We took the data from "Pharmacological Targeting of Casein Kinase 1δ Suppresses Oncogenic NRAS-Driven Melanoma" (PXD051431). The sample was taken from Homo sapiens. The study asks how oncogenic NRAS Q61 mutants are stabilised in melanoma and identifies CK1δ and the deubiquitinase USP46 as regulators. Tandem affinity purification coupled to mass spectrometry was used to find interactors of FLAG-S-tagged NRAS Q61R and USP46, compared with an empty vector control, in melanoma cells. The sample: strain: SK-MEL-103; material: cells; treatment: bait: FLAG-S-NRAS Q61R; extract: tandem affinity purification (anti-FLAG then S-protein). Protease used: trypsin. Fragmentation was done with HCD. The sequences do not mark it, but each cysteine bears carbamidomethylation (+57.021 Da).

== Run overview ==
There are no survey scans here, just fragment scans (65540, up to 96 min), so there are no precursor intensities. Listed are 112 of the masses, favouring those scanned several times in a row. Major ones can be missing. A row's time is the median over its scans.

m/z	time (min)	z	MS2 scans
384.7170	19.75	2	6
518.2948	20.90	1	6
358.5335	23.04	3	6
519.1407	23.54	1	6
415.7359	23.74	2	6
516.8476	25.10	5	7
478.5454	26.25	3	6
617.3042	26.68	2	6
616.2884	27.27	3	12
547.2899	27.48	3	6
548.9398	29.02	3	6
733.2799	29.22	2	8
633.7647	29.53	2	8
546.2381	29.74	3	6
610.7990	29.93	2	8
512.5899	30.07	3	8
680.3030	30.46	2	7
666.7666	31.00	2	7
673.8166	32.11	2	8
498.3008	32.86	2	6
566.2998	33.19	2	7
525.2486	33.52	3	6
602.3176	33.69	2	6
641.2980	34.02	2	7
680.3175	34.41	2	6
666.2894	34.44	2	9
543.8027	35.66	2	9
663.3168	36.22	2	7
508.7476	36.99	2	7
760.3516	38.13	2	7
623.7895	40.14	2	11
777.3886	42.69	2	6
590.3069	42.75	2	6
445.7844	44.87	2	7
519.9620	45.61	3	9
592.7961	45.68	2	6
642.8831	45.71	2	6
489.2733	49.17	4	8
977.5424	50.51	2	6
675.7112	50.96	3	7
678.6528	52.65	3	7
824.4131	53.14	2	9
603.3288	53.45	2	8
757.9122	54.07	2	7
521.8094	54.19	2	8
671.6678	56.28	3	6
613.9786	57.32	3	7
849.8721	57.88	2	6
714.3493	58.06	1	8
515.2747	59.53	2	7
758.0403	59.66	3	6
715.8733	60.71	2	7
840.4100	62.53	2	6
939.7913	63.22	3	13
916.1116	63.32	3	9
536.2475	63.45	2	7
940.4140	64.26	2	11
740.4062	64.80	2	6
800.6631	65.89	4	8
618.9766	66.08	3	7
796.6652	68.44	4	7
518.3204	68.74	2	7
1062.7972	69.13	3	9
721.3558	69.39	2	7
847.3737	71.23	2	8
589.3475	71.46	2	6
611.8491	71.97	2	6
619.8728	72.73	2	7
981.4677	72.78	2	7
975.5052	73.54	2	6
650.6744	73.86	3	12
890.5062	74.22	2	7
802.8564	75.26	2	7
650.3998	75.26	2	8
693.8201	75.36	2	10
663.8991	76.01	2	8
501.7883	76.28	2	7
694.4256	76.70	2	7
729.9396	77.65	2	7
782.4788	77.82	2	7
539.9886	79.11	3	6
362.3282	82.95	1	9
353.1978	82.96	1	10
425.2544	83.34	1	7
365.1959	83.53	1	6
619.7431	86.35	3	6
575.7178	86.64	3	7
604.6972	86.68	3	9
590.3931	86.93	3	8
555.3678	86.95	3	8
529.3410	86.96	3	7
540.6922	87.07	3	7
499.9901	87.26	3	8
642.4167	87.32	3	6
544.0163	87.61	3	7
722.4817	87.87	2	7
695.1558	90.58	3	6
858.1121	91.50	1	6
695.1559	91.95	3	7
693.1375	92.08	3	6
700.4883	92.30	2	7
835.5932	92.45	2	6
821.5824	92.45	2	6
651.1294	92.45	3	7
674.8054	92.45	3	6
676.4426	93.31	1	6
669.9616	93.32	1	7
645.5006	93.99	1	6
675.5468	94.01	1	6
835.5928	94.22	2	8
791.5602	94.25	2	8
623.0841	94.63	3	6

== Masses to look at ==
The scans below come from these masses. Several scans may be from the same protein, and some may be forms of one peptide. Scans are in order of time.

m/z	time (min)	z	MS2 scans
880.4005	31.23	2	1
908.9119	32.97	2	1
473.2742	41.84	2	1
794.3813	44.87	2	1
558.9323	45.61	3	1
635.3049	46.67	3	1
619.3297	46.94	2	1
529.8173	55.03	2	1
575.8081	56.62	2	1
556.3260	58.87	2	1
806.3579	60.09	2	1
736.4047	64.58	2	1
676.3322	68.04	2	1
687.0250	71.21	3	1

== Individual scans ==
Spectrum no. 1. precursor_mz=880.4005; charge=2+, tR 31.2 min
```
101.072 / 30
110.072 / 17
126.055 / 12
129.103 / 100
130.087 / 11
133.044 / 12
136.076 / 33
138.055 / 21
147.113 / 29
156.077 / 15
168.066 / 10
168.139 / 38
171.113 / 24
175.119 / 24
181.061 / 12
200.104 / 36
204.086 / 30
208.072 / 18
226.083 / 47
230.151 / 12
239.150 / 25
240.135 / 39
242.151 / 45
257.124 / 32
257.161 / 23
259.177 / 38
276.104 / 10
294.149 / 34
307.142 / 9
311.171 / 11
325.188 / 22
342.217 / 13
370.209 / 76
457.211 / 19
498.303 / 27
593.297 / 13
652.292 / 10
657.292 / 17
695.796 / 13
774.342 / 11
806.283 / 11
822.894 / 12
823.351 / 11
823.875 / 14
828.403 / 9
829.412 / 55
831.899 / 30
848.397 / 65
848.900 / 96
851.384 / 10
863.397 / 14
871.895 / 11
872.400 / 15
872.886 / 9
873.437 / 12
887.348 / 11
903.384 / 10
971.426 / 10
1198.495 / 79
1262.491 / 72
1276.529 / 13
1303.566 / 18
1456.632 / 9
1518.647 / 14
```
Peptide: IGAQKPYDDDAEYM(ox)K, 0.99
Protein: Protein flightless-1 homolog (FLII, Q13045)
Marked peaks: Imm-Q = 101.07 | y1-H2O = 129.10 | y1-NH3 = 130.09 | Imm-Y = 136.08 | y1 = 147.11 | b2 = 171.11 | y2-CH4SO = 230.15 | b3 = 242.15 | int(GAQ) = 257.12 | y2 = 294.15 | a4 = 342.22 | b4 = 370.21 | y3 = 457.21 | b5 = 498.30 | y5-CH4SO = 593.30 | b12²⁺ = 652.29 | y5 = 657.29 | y11²⁺ = 695.80 | y7-CH4SO = 823.35 | parent-CH4SO²⁺ = 848.40 | parent-CH4SO²⁺ M+1 = 848.90 | b8 = 873.44 | y7 = 887.35 | y10-CH4SO = 1198.50 | y10 = 1262.49 | y12 = 1518.65

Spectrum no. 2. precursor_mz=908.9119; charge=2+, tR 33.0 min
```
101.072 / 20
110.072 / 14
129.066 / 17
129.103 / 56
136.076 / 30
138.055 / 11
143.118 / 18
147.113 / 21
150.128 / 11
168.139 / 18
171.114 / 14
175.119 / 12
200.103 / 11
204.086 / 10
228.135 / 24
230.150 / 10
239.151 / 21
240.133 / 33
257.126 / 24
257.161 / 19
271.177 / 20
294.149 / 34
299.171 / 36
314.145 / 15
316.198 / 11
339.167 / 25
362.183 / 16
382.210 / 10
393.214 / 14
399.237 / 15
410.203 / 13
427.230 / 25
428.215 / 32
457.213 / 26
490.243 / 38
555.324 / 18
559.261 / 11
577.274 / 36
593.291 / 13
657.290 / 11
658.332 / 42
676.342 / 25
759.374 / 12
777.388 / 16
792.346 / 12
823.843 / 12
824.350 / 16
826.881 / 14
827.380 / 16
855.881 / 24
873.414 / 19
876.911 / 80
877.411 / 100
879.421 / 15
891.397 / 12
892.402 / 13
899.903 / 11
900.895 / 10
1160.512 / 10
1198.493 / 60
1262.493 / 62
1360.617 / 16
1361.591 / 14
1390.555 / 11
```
Against scan 1, this peptide measures about 57.02 Da heavier. Recurring here: that scan's y1, y2, y3, y5 and y10. Shifted by that mass: that scan's b2 to 228.14 (b3 here), b3 to 299.17 (b4 here), b4 to 427.23 (b5 here), b5 to 555.32 (b6 here).
Peptide: GIGAQKPYDDDAEYM(ox)K, 0.99
Protein: Protein flightless-1 homolog (FLII, Q13045)
Marked peaks: Imm-Q = 101.07 | y1-H2O = 129.10 | Imm-Y = 136.08 | a2 = 143.12 | y1 = 147.11 | b2 = 171.11 | b3 = 228.14 | y2-CH4SO = 230.15 | int(GAQ) = 257.13 | a4 = 271.18 | y2 = 294.15 | b4 = 299.17 | y3-CH4SO = 393.21 | a5 = 399.24 | b5-NH3 = 410.20 | b5 = 427.23 | y3 = 457.21 | b6 = 555.32 | y5-CH4SO = 593.29 | y5 = 657.29 | y14²⁺ = 823.84 | y14²⁺ M+1 = 824.35 | parent-CH4SO²⁺ = 876.91 | parent-CH4SO²⁺ M+1 = 877.41 | parent-H2O²⁺ = 899.90 | b11 = 1160.51 | y10-CH4SO = 1198.49 | y10 = 1262.49 | b13 = 1360.62

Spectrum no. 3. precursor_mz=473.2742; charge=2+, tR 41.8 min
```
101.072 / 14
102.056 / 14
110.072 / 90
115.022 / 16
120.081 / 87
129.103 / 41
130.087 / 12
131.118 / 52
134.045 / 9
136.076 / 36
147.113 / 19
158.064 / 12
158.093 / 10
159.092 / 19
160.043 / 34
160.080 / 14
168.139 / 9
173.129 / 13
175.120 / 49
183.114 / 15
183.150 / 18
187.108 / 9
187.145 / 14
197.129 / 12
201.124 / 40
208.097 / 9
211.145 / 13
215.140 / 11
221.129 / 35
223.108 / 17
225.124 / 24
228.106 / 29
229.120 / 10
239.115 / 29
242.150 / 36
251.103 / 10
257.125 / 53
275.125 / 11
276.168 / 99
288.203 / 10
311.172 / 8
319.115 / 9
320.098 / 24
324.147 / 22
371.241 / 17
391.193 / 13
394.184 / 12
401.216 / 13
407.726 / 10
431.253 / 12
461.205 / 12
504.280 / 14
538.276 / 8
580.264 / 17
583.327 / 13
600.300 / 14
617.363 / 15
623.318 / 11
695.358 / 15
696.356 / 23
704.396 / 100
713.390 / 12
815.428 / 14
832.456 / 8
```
Peptide: LQSLLDTR, 0.99
Protein: Protein flightless-1 homolog (FLII, Q13045)
Marked peaks: Imm-Q = 101.07 | y1-NH3 = 158.09 | y1 = 175.12 | b2-NH3 = 225.12 | b2 = 242.15 | y2 = 276.17 | b3-H2O = 311.17 | y3 = 391.19 | y7-H2O²⁺ = 407.73 | y4 = 504.28 | y5 = 617.36 | y6 = 704.40 | y7-NH3 = 815.43 | y7 = 832.46

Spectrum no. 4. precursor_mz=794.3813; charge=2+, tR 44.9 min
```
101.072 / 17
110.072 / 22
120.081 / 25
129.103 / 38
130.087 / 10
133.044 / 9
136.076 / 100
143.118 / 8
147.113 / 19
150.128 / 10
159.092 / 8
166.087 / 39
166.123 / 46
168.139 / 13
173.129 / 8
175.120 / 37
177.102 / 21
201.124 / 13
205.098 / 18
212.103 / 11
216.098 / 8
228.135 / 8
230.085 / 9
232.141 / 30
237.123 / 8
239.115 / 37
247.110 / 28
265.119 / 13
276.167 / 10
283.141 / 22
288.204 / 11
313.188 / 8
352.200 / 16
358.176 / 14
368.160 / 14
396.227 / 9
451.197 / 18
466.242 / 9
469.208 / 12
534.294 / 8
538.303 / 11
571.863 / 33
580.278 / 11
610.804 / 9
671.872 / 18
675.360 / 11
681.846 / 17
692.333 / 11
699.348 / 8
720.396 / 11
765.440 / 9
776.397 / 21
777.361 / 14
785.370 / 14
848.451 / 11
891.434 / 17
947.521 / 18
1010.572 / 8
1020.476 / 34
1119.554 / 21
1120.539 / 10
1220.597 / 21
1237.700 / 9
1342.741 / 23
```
Peptide: GFYTVEDTHYVTR, 0.99
Protein: Protein flightless-1 homolog (FLII, Q13045)
Marked peaks: Imm-H = 110.07 | Imm-F = 120.08 | Imm-Y = 136.08 | y1 = 175.12 | a2 = 177.10 | b2 = 205.10 | y2 = 276.17 | b3 = 368.16 | b4-H2O = 451.20 | b4 = 469.21 | y4 = 538.30 | y10²⁺ = 610.80 | y5 = 675.36 | y11²⁺ = 692.33 | y6 = 776.40 | parent-H2O²⁺ = 785.37 | y7 = 891.43 | y8 = 1020.48 | y9 = 1119.55 | y10 = 1220.60

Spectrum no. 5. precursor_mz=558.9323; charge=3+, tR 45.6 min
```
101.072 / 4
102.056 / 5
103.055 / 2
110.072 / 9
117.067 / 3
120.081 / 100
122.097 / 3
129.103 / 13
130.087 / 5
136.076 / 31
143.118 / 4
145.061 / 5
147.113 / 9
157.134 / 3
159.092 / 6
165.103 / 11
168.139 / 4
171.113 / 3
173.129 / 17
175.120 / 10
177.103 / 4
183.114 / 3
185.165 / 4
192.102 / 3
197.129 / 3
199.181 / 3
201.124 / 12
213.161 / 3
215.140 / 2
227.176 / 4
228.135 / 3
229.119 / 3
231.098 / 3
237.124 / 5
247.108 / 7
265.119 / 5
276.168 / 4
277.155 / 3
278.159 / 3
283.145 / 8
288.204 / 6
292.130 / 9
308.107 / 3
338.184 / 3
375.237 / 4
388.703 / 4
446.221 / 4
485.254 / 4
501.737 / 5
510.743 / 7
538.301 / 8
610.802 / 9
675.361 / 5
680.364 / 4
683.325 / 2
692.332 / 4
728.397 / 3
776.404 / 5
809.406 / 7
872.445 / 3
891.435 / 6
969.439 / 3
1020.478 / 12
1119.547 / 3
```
Against scan 4, this peptide measures about 87.03 Da heavier. The peaks in common include that scan's y4, y5, y6, y7, y8, y9, y10²⁺ and y11²⁺. Shifted by that mass: scan 4's b2 to 292.13 (b3 here).
Peptide: SGFYTVEDTHYVTR, 0.99
Protein: Protein flightless-1 homolog (FLII, Q13045)
Marked peaks: Imm-E = 102.06 | Imm-H = 110.07 | a2 = 117.07 | Imm-F = 120.08 | Imm-Y = 136.08 | b2 = 145.06 | int(TV-CO) = 173.13 | y1 = 175.12 | int(TV-H2O) = 183.11 | int(TV) = 201.12 | int(VE) = 229.12 | int(YT-CO) = 237.12 | int(YT-H2O) = 247.11 | int(YT) = 265.12 | y2 = 276.17 | b3 = 292.13 | y5²⁺ = 338.18 | y3 = 375.24 | y6²⁺ = 388.70 | y7²⁺ = 446.22 | y8-H2O²⁺ = 501.74 | y8²⁺ = 510.74 | y4 = 538.30 | y10²⁺ = 610.80 | y5 = 675.36 | y11-H2O²⁺ = 683.33 | y11²⁺ = 692.33 | y6 = 776.40 | y7 = 891.44 | y8 = 1020.48 | y9 = 1119.55

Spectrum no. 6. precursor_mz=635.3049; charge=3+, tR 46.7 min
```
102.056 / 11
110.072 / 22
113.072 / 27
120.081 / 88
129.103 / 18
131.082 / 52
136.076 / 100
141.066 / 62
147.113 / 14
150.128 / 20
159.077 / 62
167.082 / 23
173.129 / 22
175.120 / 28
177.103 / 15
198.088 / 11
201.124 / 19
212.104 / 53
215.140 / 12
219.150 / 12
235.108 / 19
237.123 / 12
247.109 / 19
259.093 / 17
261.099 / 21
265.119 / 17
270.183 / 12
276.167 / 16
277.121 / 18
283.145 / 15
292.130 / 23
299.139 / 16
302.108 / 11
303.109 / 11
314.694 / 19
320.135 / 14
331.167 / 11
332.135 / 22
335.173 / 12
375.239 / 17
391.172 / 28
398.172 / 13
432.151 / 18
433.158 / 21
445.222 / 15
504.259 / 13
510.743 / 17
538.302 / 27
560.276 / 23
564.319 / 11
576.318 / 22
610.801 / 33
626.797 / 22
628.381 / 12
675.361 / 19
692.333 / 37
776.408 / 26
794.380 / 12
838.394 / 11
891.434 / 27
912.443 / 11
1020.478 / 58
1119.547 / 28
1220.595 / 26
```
Compared with scan 5, the neutral mass is about 229.12 Da heavier. Shared peaks include that scan's y5, y6, y7, y8, y8²⁺, y9, y10²⁺ and y11²⁺.
Peptide: GTASGFYTVEDTHYVTR, 0.99
Protein: Protein flightless-1 homolog (FLII, Q13045)
Marked peaks: Imm-E = 102.06 | Imm-H = 110.07 | Imm-F = 120.08 | a2 = 131.08 | Imm-Y = 136.08 | b2-H2O = 141.07 | b2 = 159.08 | int(TV-CO) = 173.13 | y1 = 175.12 | int(TV) = 201.12 | b3-H2O = 212.10 | int(YT-CO) = 237.12 | int(YT-H2O) = 247.11 | int(YT) = 265.12 | y2 = 276.17 | int(SGF) = 292.13 | b4-H2O = 299.14 | y3 = 375.24 | y8²⁺ = 510.74 | y4 = 538.30 | y9²⁺ = 560.28 | y10²⁺ = 610.80 | y5 = 675.36 | y11²⁺ = 692.33 | y6 = 776.41 | y13²⁺ = 794.38 | y7 = 891.43 | y8 = 1020.48 | y9 = 1119.55 | y10 = 1220.60

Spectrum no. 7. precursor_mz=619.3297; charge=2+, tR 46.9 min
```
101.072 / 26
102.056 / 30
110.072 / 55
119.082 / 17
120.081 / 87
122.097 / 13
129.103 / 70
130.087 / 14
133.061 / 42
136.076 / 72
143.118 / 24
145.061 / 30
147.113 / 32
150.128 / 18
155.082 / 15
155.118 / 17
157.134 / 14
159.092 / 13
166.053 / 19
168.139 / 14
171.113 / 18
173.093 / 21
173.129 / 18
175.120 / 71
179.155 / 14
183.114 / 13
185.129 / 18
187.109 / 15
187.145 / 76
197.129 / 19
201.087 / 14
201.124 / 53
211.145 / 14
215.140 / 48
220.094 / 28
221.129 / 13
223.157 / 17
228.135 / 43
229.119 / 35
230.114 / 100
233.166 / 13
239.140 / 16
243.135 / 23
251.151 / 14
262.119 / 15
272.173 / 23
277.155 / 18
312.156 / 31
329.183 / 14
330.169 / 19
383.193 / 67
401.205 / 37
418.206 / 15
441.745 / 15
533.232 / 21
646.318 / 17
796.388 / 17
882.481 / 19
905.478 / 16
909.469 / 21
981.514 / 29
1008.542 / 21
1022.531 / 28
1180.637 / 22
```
Peptide: KAEIELEYSR, 0.45 or TQVIEISEYR, 0.10
More than one peptide fits the precursor and some of the fragments.
Marked peaks (best match): Imm-E = 102.06 | Imm-Y = 136.08 | y1 = 175.12 | b2-NH3 = 183.11 | b5-H2O²⁺ = 277.16 | b3-NH3 = 312.16 | b3 = 329.18 | y6 = 796.39 | y7 = 909.47

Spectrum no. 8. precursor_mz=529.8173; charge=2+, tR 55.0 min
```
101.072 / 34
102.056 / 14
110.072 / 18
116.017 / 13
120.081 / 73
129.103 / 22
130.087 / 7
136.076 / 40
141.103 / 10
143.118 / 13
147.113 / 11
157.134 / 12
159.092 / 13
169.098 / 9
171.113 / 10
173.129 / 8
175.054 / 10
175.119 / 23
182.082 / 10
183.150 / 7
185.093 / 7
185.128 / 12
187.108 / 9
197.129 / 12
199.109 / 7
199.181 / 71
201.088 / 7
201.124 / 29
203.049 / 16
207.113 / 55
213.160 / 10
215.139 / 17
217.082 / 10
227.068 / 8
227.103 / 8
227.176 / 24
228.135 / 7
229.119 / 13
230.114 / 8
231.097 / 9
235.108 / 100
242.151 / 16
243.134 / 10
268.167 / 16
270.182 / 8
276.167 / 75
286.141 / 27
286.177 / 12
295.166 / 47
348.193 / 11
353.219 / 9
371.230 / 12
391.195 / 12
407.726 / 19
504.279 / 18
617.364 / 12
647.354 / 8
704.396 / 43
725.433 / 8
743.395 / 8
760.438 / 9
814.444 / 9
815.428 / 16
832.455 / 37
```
Relative to scan 3, the neutral mass is about 113.09 Da heavier. Shared peaks include that scan's y1, y2, y3, y4, y5, y6 and y7.
Peptide: LLQSLLDTR, 0.99
Protein: Protein flightless-1 homolog (FLII, Q13045)
Marked peaks: Imm-Q = 101.07 | y1 = 175.12 | a2 = 199.18 | b2 = 227.18 | y2 = 276.17 | y3 = 391.20 | y7-H2O²⁺ = 407.73 | y4 = 504.28 | y5 = 617.36 | y6 = 704.40 | y7-H2O = 814.44 | y7-NH3 = 815.43 | y7 = 832.46

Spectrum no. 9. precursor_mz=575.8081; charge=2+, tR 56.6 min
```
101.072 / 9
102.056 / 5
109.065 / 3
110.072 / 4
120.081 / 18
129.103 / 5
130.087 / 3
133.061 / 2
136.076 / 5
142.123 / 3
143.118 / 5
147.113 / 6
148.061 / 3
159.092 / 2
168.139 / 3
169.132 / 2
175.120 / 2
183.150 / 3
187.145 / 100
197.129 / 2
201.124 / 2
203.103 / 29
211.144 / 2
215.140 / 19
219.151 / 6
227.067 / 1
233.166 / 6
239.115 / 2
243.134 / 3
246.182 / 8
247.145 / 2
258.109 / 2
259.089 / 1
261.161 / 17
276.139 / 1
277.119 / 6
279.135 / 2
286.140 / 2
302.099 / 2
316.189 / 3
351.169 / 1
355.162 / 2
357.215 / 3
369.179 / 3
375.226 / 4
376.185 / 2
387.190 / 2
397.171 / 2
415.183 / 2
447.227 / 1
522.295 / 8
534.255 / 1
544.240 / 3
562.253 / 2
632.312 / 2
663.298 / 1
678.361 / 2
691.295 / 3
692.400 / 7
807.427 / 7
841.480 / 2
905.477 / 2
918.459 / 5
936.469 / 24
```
Peptide: TIEDGIFEVK, 0.99
Protein: Heat shock cognate 71 kDa protein (HSPA8, P11142) (or a close relative)
Marked peaks: Imm-E = 102.06 | Imm-F = 120.08 | y1-H2O = 129.10 | y1-NH3 = 130.09 | y1 = 147.11 | a2 = 187.15 | b2-H2O = 197.13 | b2 = 215.14 | int(IF-CO) = 233.17 | int(IE) = 243.13 | y2 = 246.18 | int(IF) = 261.16 | int(FE) = 277.12 | int(DGI) = 286.14 | int(EDG) = 302.10 | a3 = 316.19 | y3-H2O = 357.22 | y3 = 375.23 | int(FEV) = 376.19 | int(IEDG) = 415.18 | int(GIFE) = 447.23 | y4 = 522.30 | y6 = 692.40 | y7 = 807.43 | y8-H2O = 918.46 | y8 = 936.47

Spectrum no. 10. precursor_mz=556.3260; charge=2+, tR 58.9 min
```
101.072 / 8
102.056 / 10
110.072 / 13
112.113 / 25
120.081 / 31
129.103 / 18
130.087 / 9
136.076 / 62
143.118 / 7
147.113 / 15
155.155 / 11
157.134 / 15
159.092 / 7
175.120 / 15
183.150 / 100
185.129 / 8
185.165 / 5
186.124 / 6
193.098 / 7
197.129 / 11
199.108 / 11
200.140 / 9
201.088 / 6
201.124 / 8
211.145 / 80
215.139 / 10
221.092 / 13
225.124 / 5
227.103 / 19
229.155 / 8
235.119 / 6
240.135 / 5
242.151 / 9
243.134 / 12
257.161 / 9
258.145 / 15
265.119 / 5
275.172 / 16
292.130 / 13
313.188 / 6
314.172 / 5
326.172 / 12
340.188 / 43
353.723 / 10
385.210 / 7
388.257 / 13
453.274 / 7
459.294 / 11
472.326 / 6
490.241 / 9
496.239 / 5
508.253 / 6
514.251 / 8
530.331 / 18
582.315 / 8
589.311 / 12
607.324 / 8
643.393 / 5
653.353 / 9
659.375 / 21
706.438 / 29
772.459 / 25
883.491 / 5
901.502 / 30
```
Peptide: LPEELAALQK, 0.85 or LPELEAALQK, 0.10
The peaks leave doubt about the order of one residue pair.
Protein: Protein flightless-1 homolog (FLII, Q13045)
Marked peaks (best match): Imm-Q = 101.07 | Imm-E = 102.06 | y1-H2O = 129.10 | y1-NH3 = 130.09 | y1 = 147.11 | int(LA-CO) = 157.13 | a2 = 183.15 | int(LA) = 185.13 | int(PE-CO) = 199.11 | b2 = 211.15 | int(EL-CO) = 215.14 | int(EL-H2O) = 225.12 | int(PE) = 227.10 | int(LQ) = 242.15 | int(EL) = 243.13 | y2-H2O = 257.16 | y2-NH3 = 258.15 | y2 = 275.17 | int(ALQ) = 313.19 | int(ELA) = 314.17 | b3 = 340.19 | int(ELAA) = 385.21 | y3 = 388.26 | y4 = 459.29 | y5 = 530.33 | b5 = 582.32 | b6 = 653.35 | y7 = 772.46 | y8-H2O = 883.49 | y8 = 901.50

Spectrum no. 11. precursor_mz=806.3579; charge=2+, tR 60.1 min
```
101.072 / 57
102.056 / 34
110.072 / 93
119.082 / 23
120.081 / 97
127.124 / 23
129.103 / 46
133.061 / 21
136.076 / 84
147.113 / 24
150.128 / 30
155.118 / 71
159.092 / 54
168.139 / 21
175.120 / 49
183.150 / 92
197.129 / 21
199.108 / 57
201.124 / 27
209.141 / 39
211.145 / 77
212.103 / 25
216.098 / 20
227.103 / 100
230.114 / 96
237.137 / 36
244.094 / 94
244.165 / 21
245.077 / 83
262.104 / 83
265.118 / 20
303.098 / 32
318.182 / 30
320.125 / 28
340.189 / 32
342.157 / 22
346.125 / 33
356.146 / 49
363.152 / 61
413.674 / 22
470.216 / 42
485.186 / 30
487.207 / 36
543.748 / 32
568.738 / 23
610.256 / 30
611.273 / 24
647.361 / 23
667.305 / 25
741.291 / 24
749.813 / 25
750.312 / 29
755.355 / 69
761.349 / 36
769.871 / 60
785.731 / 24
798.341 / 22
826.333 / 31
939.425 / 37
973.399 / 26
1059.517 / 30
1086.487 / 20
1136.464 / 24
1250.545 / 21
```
Peptide: LPEEEFGHFYTQD, 0.99
Protein: Protein flightless-1 homolog (FLII, Q13045)
Marked peaks: Imm-Q = 101.07 | Imm-E = 102.06 | Imm-H = 110.07 | Imm-F = 120.08 | Imm-Y = 136.08 | a2 = 183.15 | b2 = 211.15 | y2-H2O = 244.09 | y2-NH3 = 245.08 | y2 = 262.10 | b3 = 340.19 | int(FGH) = 342.16 | y3-NH3 = 346.13 | int(PEE) = 356.15 | y3 = 363.15 | b8²⁺ = 470.22 | int(PEEE) = 485.19 | b9²⁺ = 543.75 | y12²⁺ = 749.81 | y12²⁺ M+1 = 750.31 | b8 = 939.43 | b9 = 1086.49

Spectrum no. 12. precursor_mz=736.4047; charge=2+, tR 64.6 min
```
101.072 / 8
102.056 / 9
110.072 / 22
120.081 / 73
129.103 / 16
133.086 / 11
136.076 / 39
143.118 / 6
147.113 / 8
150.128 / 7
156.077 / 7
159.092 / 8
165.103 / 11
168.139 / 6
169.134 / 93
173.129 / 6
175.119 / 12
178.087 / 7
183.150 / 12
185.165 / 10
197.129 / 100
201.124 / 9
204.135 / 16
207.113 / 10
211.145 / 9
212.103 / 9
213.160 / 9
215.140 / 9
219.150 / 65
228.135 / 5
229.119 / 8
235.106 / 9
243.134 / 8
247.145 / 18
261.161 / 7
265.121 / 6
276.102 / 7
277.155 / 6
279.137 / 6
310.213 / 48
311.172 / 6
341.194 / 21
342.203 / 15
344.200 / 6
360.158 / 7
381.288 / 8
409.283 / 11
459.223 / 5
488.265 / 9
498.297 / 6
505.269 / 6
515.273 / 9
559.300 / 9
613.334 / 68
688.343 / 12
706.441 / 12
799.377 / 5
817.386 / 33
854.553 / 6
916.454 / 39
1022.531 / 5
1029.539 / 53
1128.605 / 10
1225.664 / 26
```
Peptide: FVPVLVEEAFHGK, 0.99
Protein: Protein flightless-1 homolog (FLII, Q13045)
Marked peaks: Imm-E = 102.06 | Imm-H = 110.07 | Imm-F = 120.08 | y1-H2O = 129.10 | y1 = 147.11 | int(VP-CO) = 169.13 | int(VL-CO) = 185.17 | int(VP) = 197.13 | int(VE-CO) = 201.12 | y2 = 204.14 | int(VL) = 213.16 | a2 = 219.15 | int(VE) = 229.12 | b2 = 247.15 | int(PVL) = 310.21 | y3 = 341.19 | int(LVE) = 342.20 | b3 = 344.20 | int(VPVL) = 409.28 | y4 = 488.27 | y9²⁺ = 515.27 | y5 = 559.30 | y11²⁺ = 613.33 | y6 = 688.34 | y7-H2O = 799.38 | y7 = 817.39 | y8 = 916.45 | y9 = 1029.54 | y10 = 1128.61 | y11 = 1225.66

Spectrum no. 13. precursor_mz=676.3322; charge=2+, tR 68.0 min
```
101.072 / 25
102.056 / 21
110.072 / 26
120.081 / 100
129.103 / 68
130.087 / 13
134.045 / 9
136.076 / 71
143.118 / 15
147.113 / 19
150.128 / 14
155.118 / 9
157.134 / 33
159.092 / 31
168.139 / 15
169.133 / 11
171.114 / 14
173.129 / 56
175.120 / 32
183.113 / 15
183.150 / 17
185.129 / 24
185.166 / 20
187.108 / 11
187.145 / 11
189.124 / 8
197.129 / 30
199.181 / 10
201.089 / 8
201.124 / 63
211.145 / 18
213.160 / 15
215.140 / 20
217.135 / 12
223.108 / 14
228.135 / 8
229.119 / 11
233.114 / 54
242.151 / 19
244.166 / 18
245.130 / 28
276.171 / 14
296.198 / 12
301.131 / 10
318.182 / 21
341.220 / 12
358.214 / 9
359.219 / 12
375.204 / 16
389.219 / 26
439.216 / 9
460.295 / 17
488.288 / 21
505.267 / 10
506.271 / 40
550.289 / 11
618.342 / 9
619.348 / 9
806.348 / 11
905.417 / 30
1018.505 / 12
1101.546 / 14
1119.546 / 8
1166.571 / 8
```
Peptide: FKNWDDVLTVD, 0.85
Protein: Protein flightless-1 homolog (FLII, Q13045)
Marked peaks: Imm-F = 120.08 | y1 = 134.05 | Imm-W = 159.09 | y2 = 233.11 | b2 = 276.17 | b6 = 806.35 | b7 = 905.42 | b8 = 1018.51 | b9-H2O = 1101.55 | b9 = 1119.55

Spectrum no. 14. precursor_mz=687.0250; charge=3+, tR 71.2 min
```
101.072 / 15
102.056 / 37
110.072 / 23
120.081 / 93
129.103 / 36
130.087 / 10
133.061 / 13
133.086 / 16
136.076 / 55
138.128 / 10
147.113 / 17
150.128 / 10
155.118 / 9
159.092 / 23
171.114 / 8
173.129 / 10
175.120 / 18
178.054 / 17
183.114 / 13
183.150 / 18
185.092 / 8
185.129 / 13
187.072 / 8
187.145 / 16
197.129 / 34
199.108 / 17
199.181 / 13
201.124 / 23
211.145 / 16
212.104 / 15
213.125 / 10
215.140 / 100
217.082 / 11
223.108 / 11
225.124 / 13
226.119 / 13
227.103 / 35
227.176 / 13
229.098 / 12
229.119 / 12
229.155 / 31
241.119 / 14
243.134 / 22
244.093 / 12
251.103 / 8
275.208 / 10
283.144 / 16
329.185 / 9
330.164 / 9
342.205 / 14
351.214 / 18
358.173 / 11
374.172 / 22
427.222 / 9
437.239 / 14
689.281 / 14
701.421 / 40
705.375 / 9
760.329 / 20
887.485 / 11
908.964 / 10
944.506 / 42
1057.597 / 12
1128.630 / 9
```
Peptide: ELPEFWEALGGEPSEIKK, 0.90
Protein: Protein flightless-1 homolog (FLII, Q13045)
Marked peaks: a1 = 102.06 | Imm-F = 120.08 | y1-H2O = 129.10 | y1-NH3 = 130.09 | y1 = 147.11 | Imm-W = 159.09 | a2 = 215.14 | b2-H2O = 225.12 | b2 = 243.13 | int(GGE) = 244.09 | y2 = 275.21 | int(SEI) = 330.16 | y6-H2O²⁺ = 342.21 | y6²⁺ = 351.21 | int(PEF) = 374.17 | int(PSEI) = 427.22 | y6 = 701.42 | int(PEFWEA) = 760.33 | y8 = 887.49 | y16²⁺ = 908.96 | y9 = 944.51 | y10 = 1057.60 | y11 = 1128.63

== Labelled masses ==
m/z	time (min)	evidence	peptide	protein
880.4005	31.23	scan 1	IGAQKPYDDDAEYM(ox)K	FLII
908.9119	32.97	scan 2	GIGAQKPYDDDAEYM(ox)K	FLII
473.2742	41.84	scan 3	LQSLLDTR	FLII
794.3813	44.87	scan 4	GFYTVEDTHYVTR	FLII
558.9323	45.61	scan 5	SGFYTVEDTHYVTR	FLII
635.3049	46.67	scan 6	GTASGFYTVEDTHYVTR	FLII
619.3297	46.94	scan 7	KAEIELEYSR (only a guess)	-
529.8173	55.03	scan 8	LLQSLLDTR	FLII
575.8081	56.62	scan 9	TIEDGIFEVK	HSPA8 (or a close relative)
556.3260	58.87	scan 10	LPEELAALQK	FLII
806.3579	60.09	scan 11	LPEEEFGHFYTQD	FLII
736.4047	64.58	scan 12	FVPVLVEEAFHGK	FLII
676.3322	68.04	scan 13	FKNWDDVLTVD	FLII
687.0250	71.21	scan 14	ELPEFWEALGGEPSEIKK	FLII

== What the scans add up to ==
- Scans 1, 2, 3, 4, 5, 6, 8, 10, 11, 12, 13 and 14: 12 peptides of Protein flightless-1 homolog (FLII, Q13045). These scans cover residues 48-57, 509-521, 604-620, 698-715, 765-773, 835-845, 920-932 and 1147-1162 of its 1269 residues.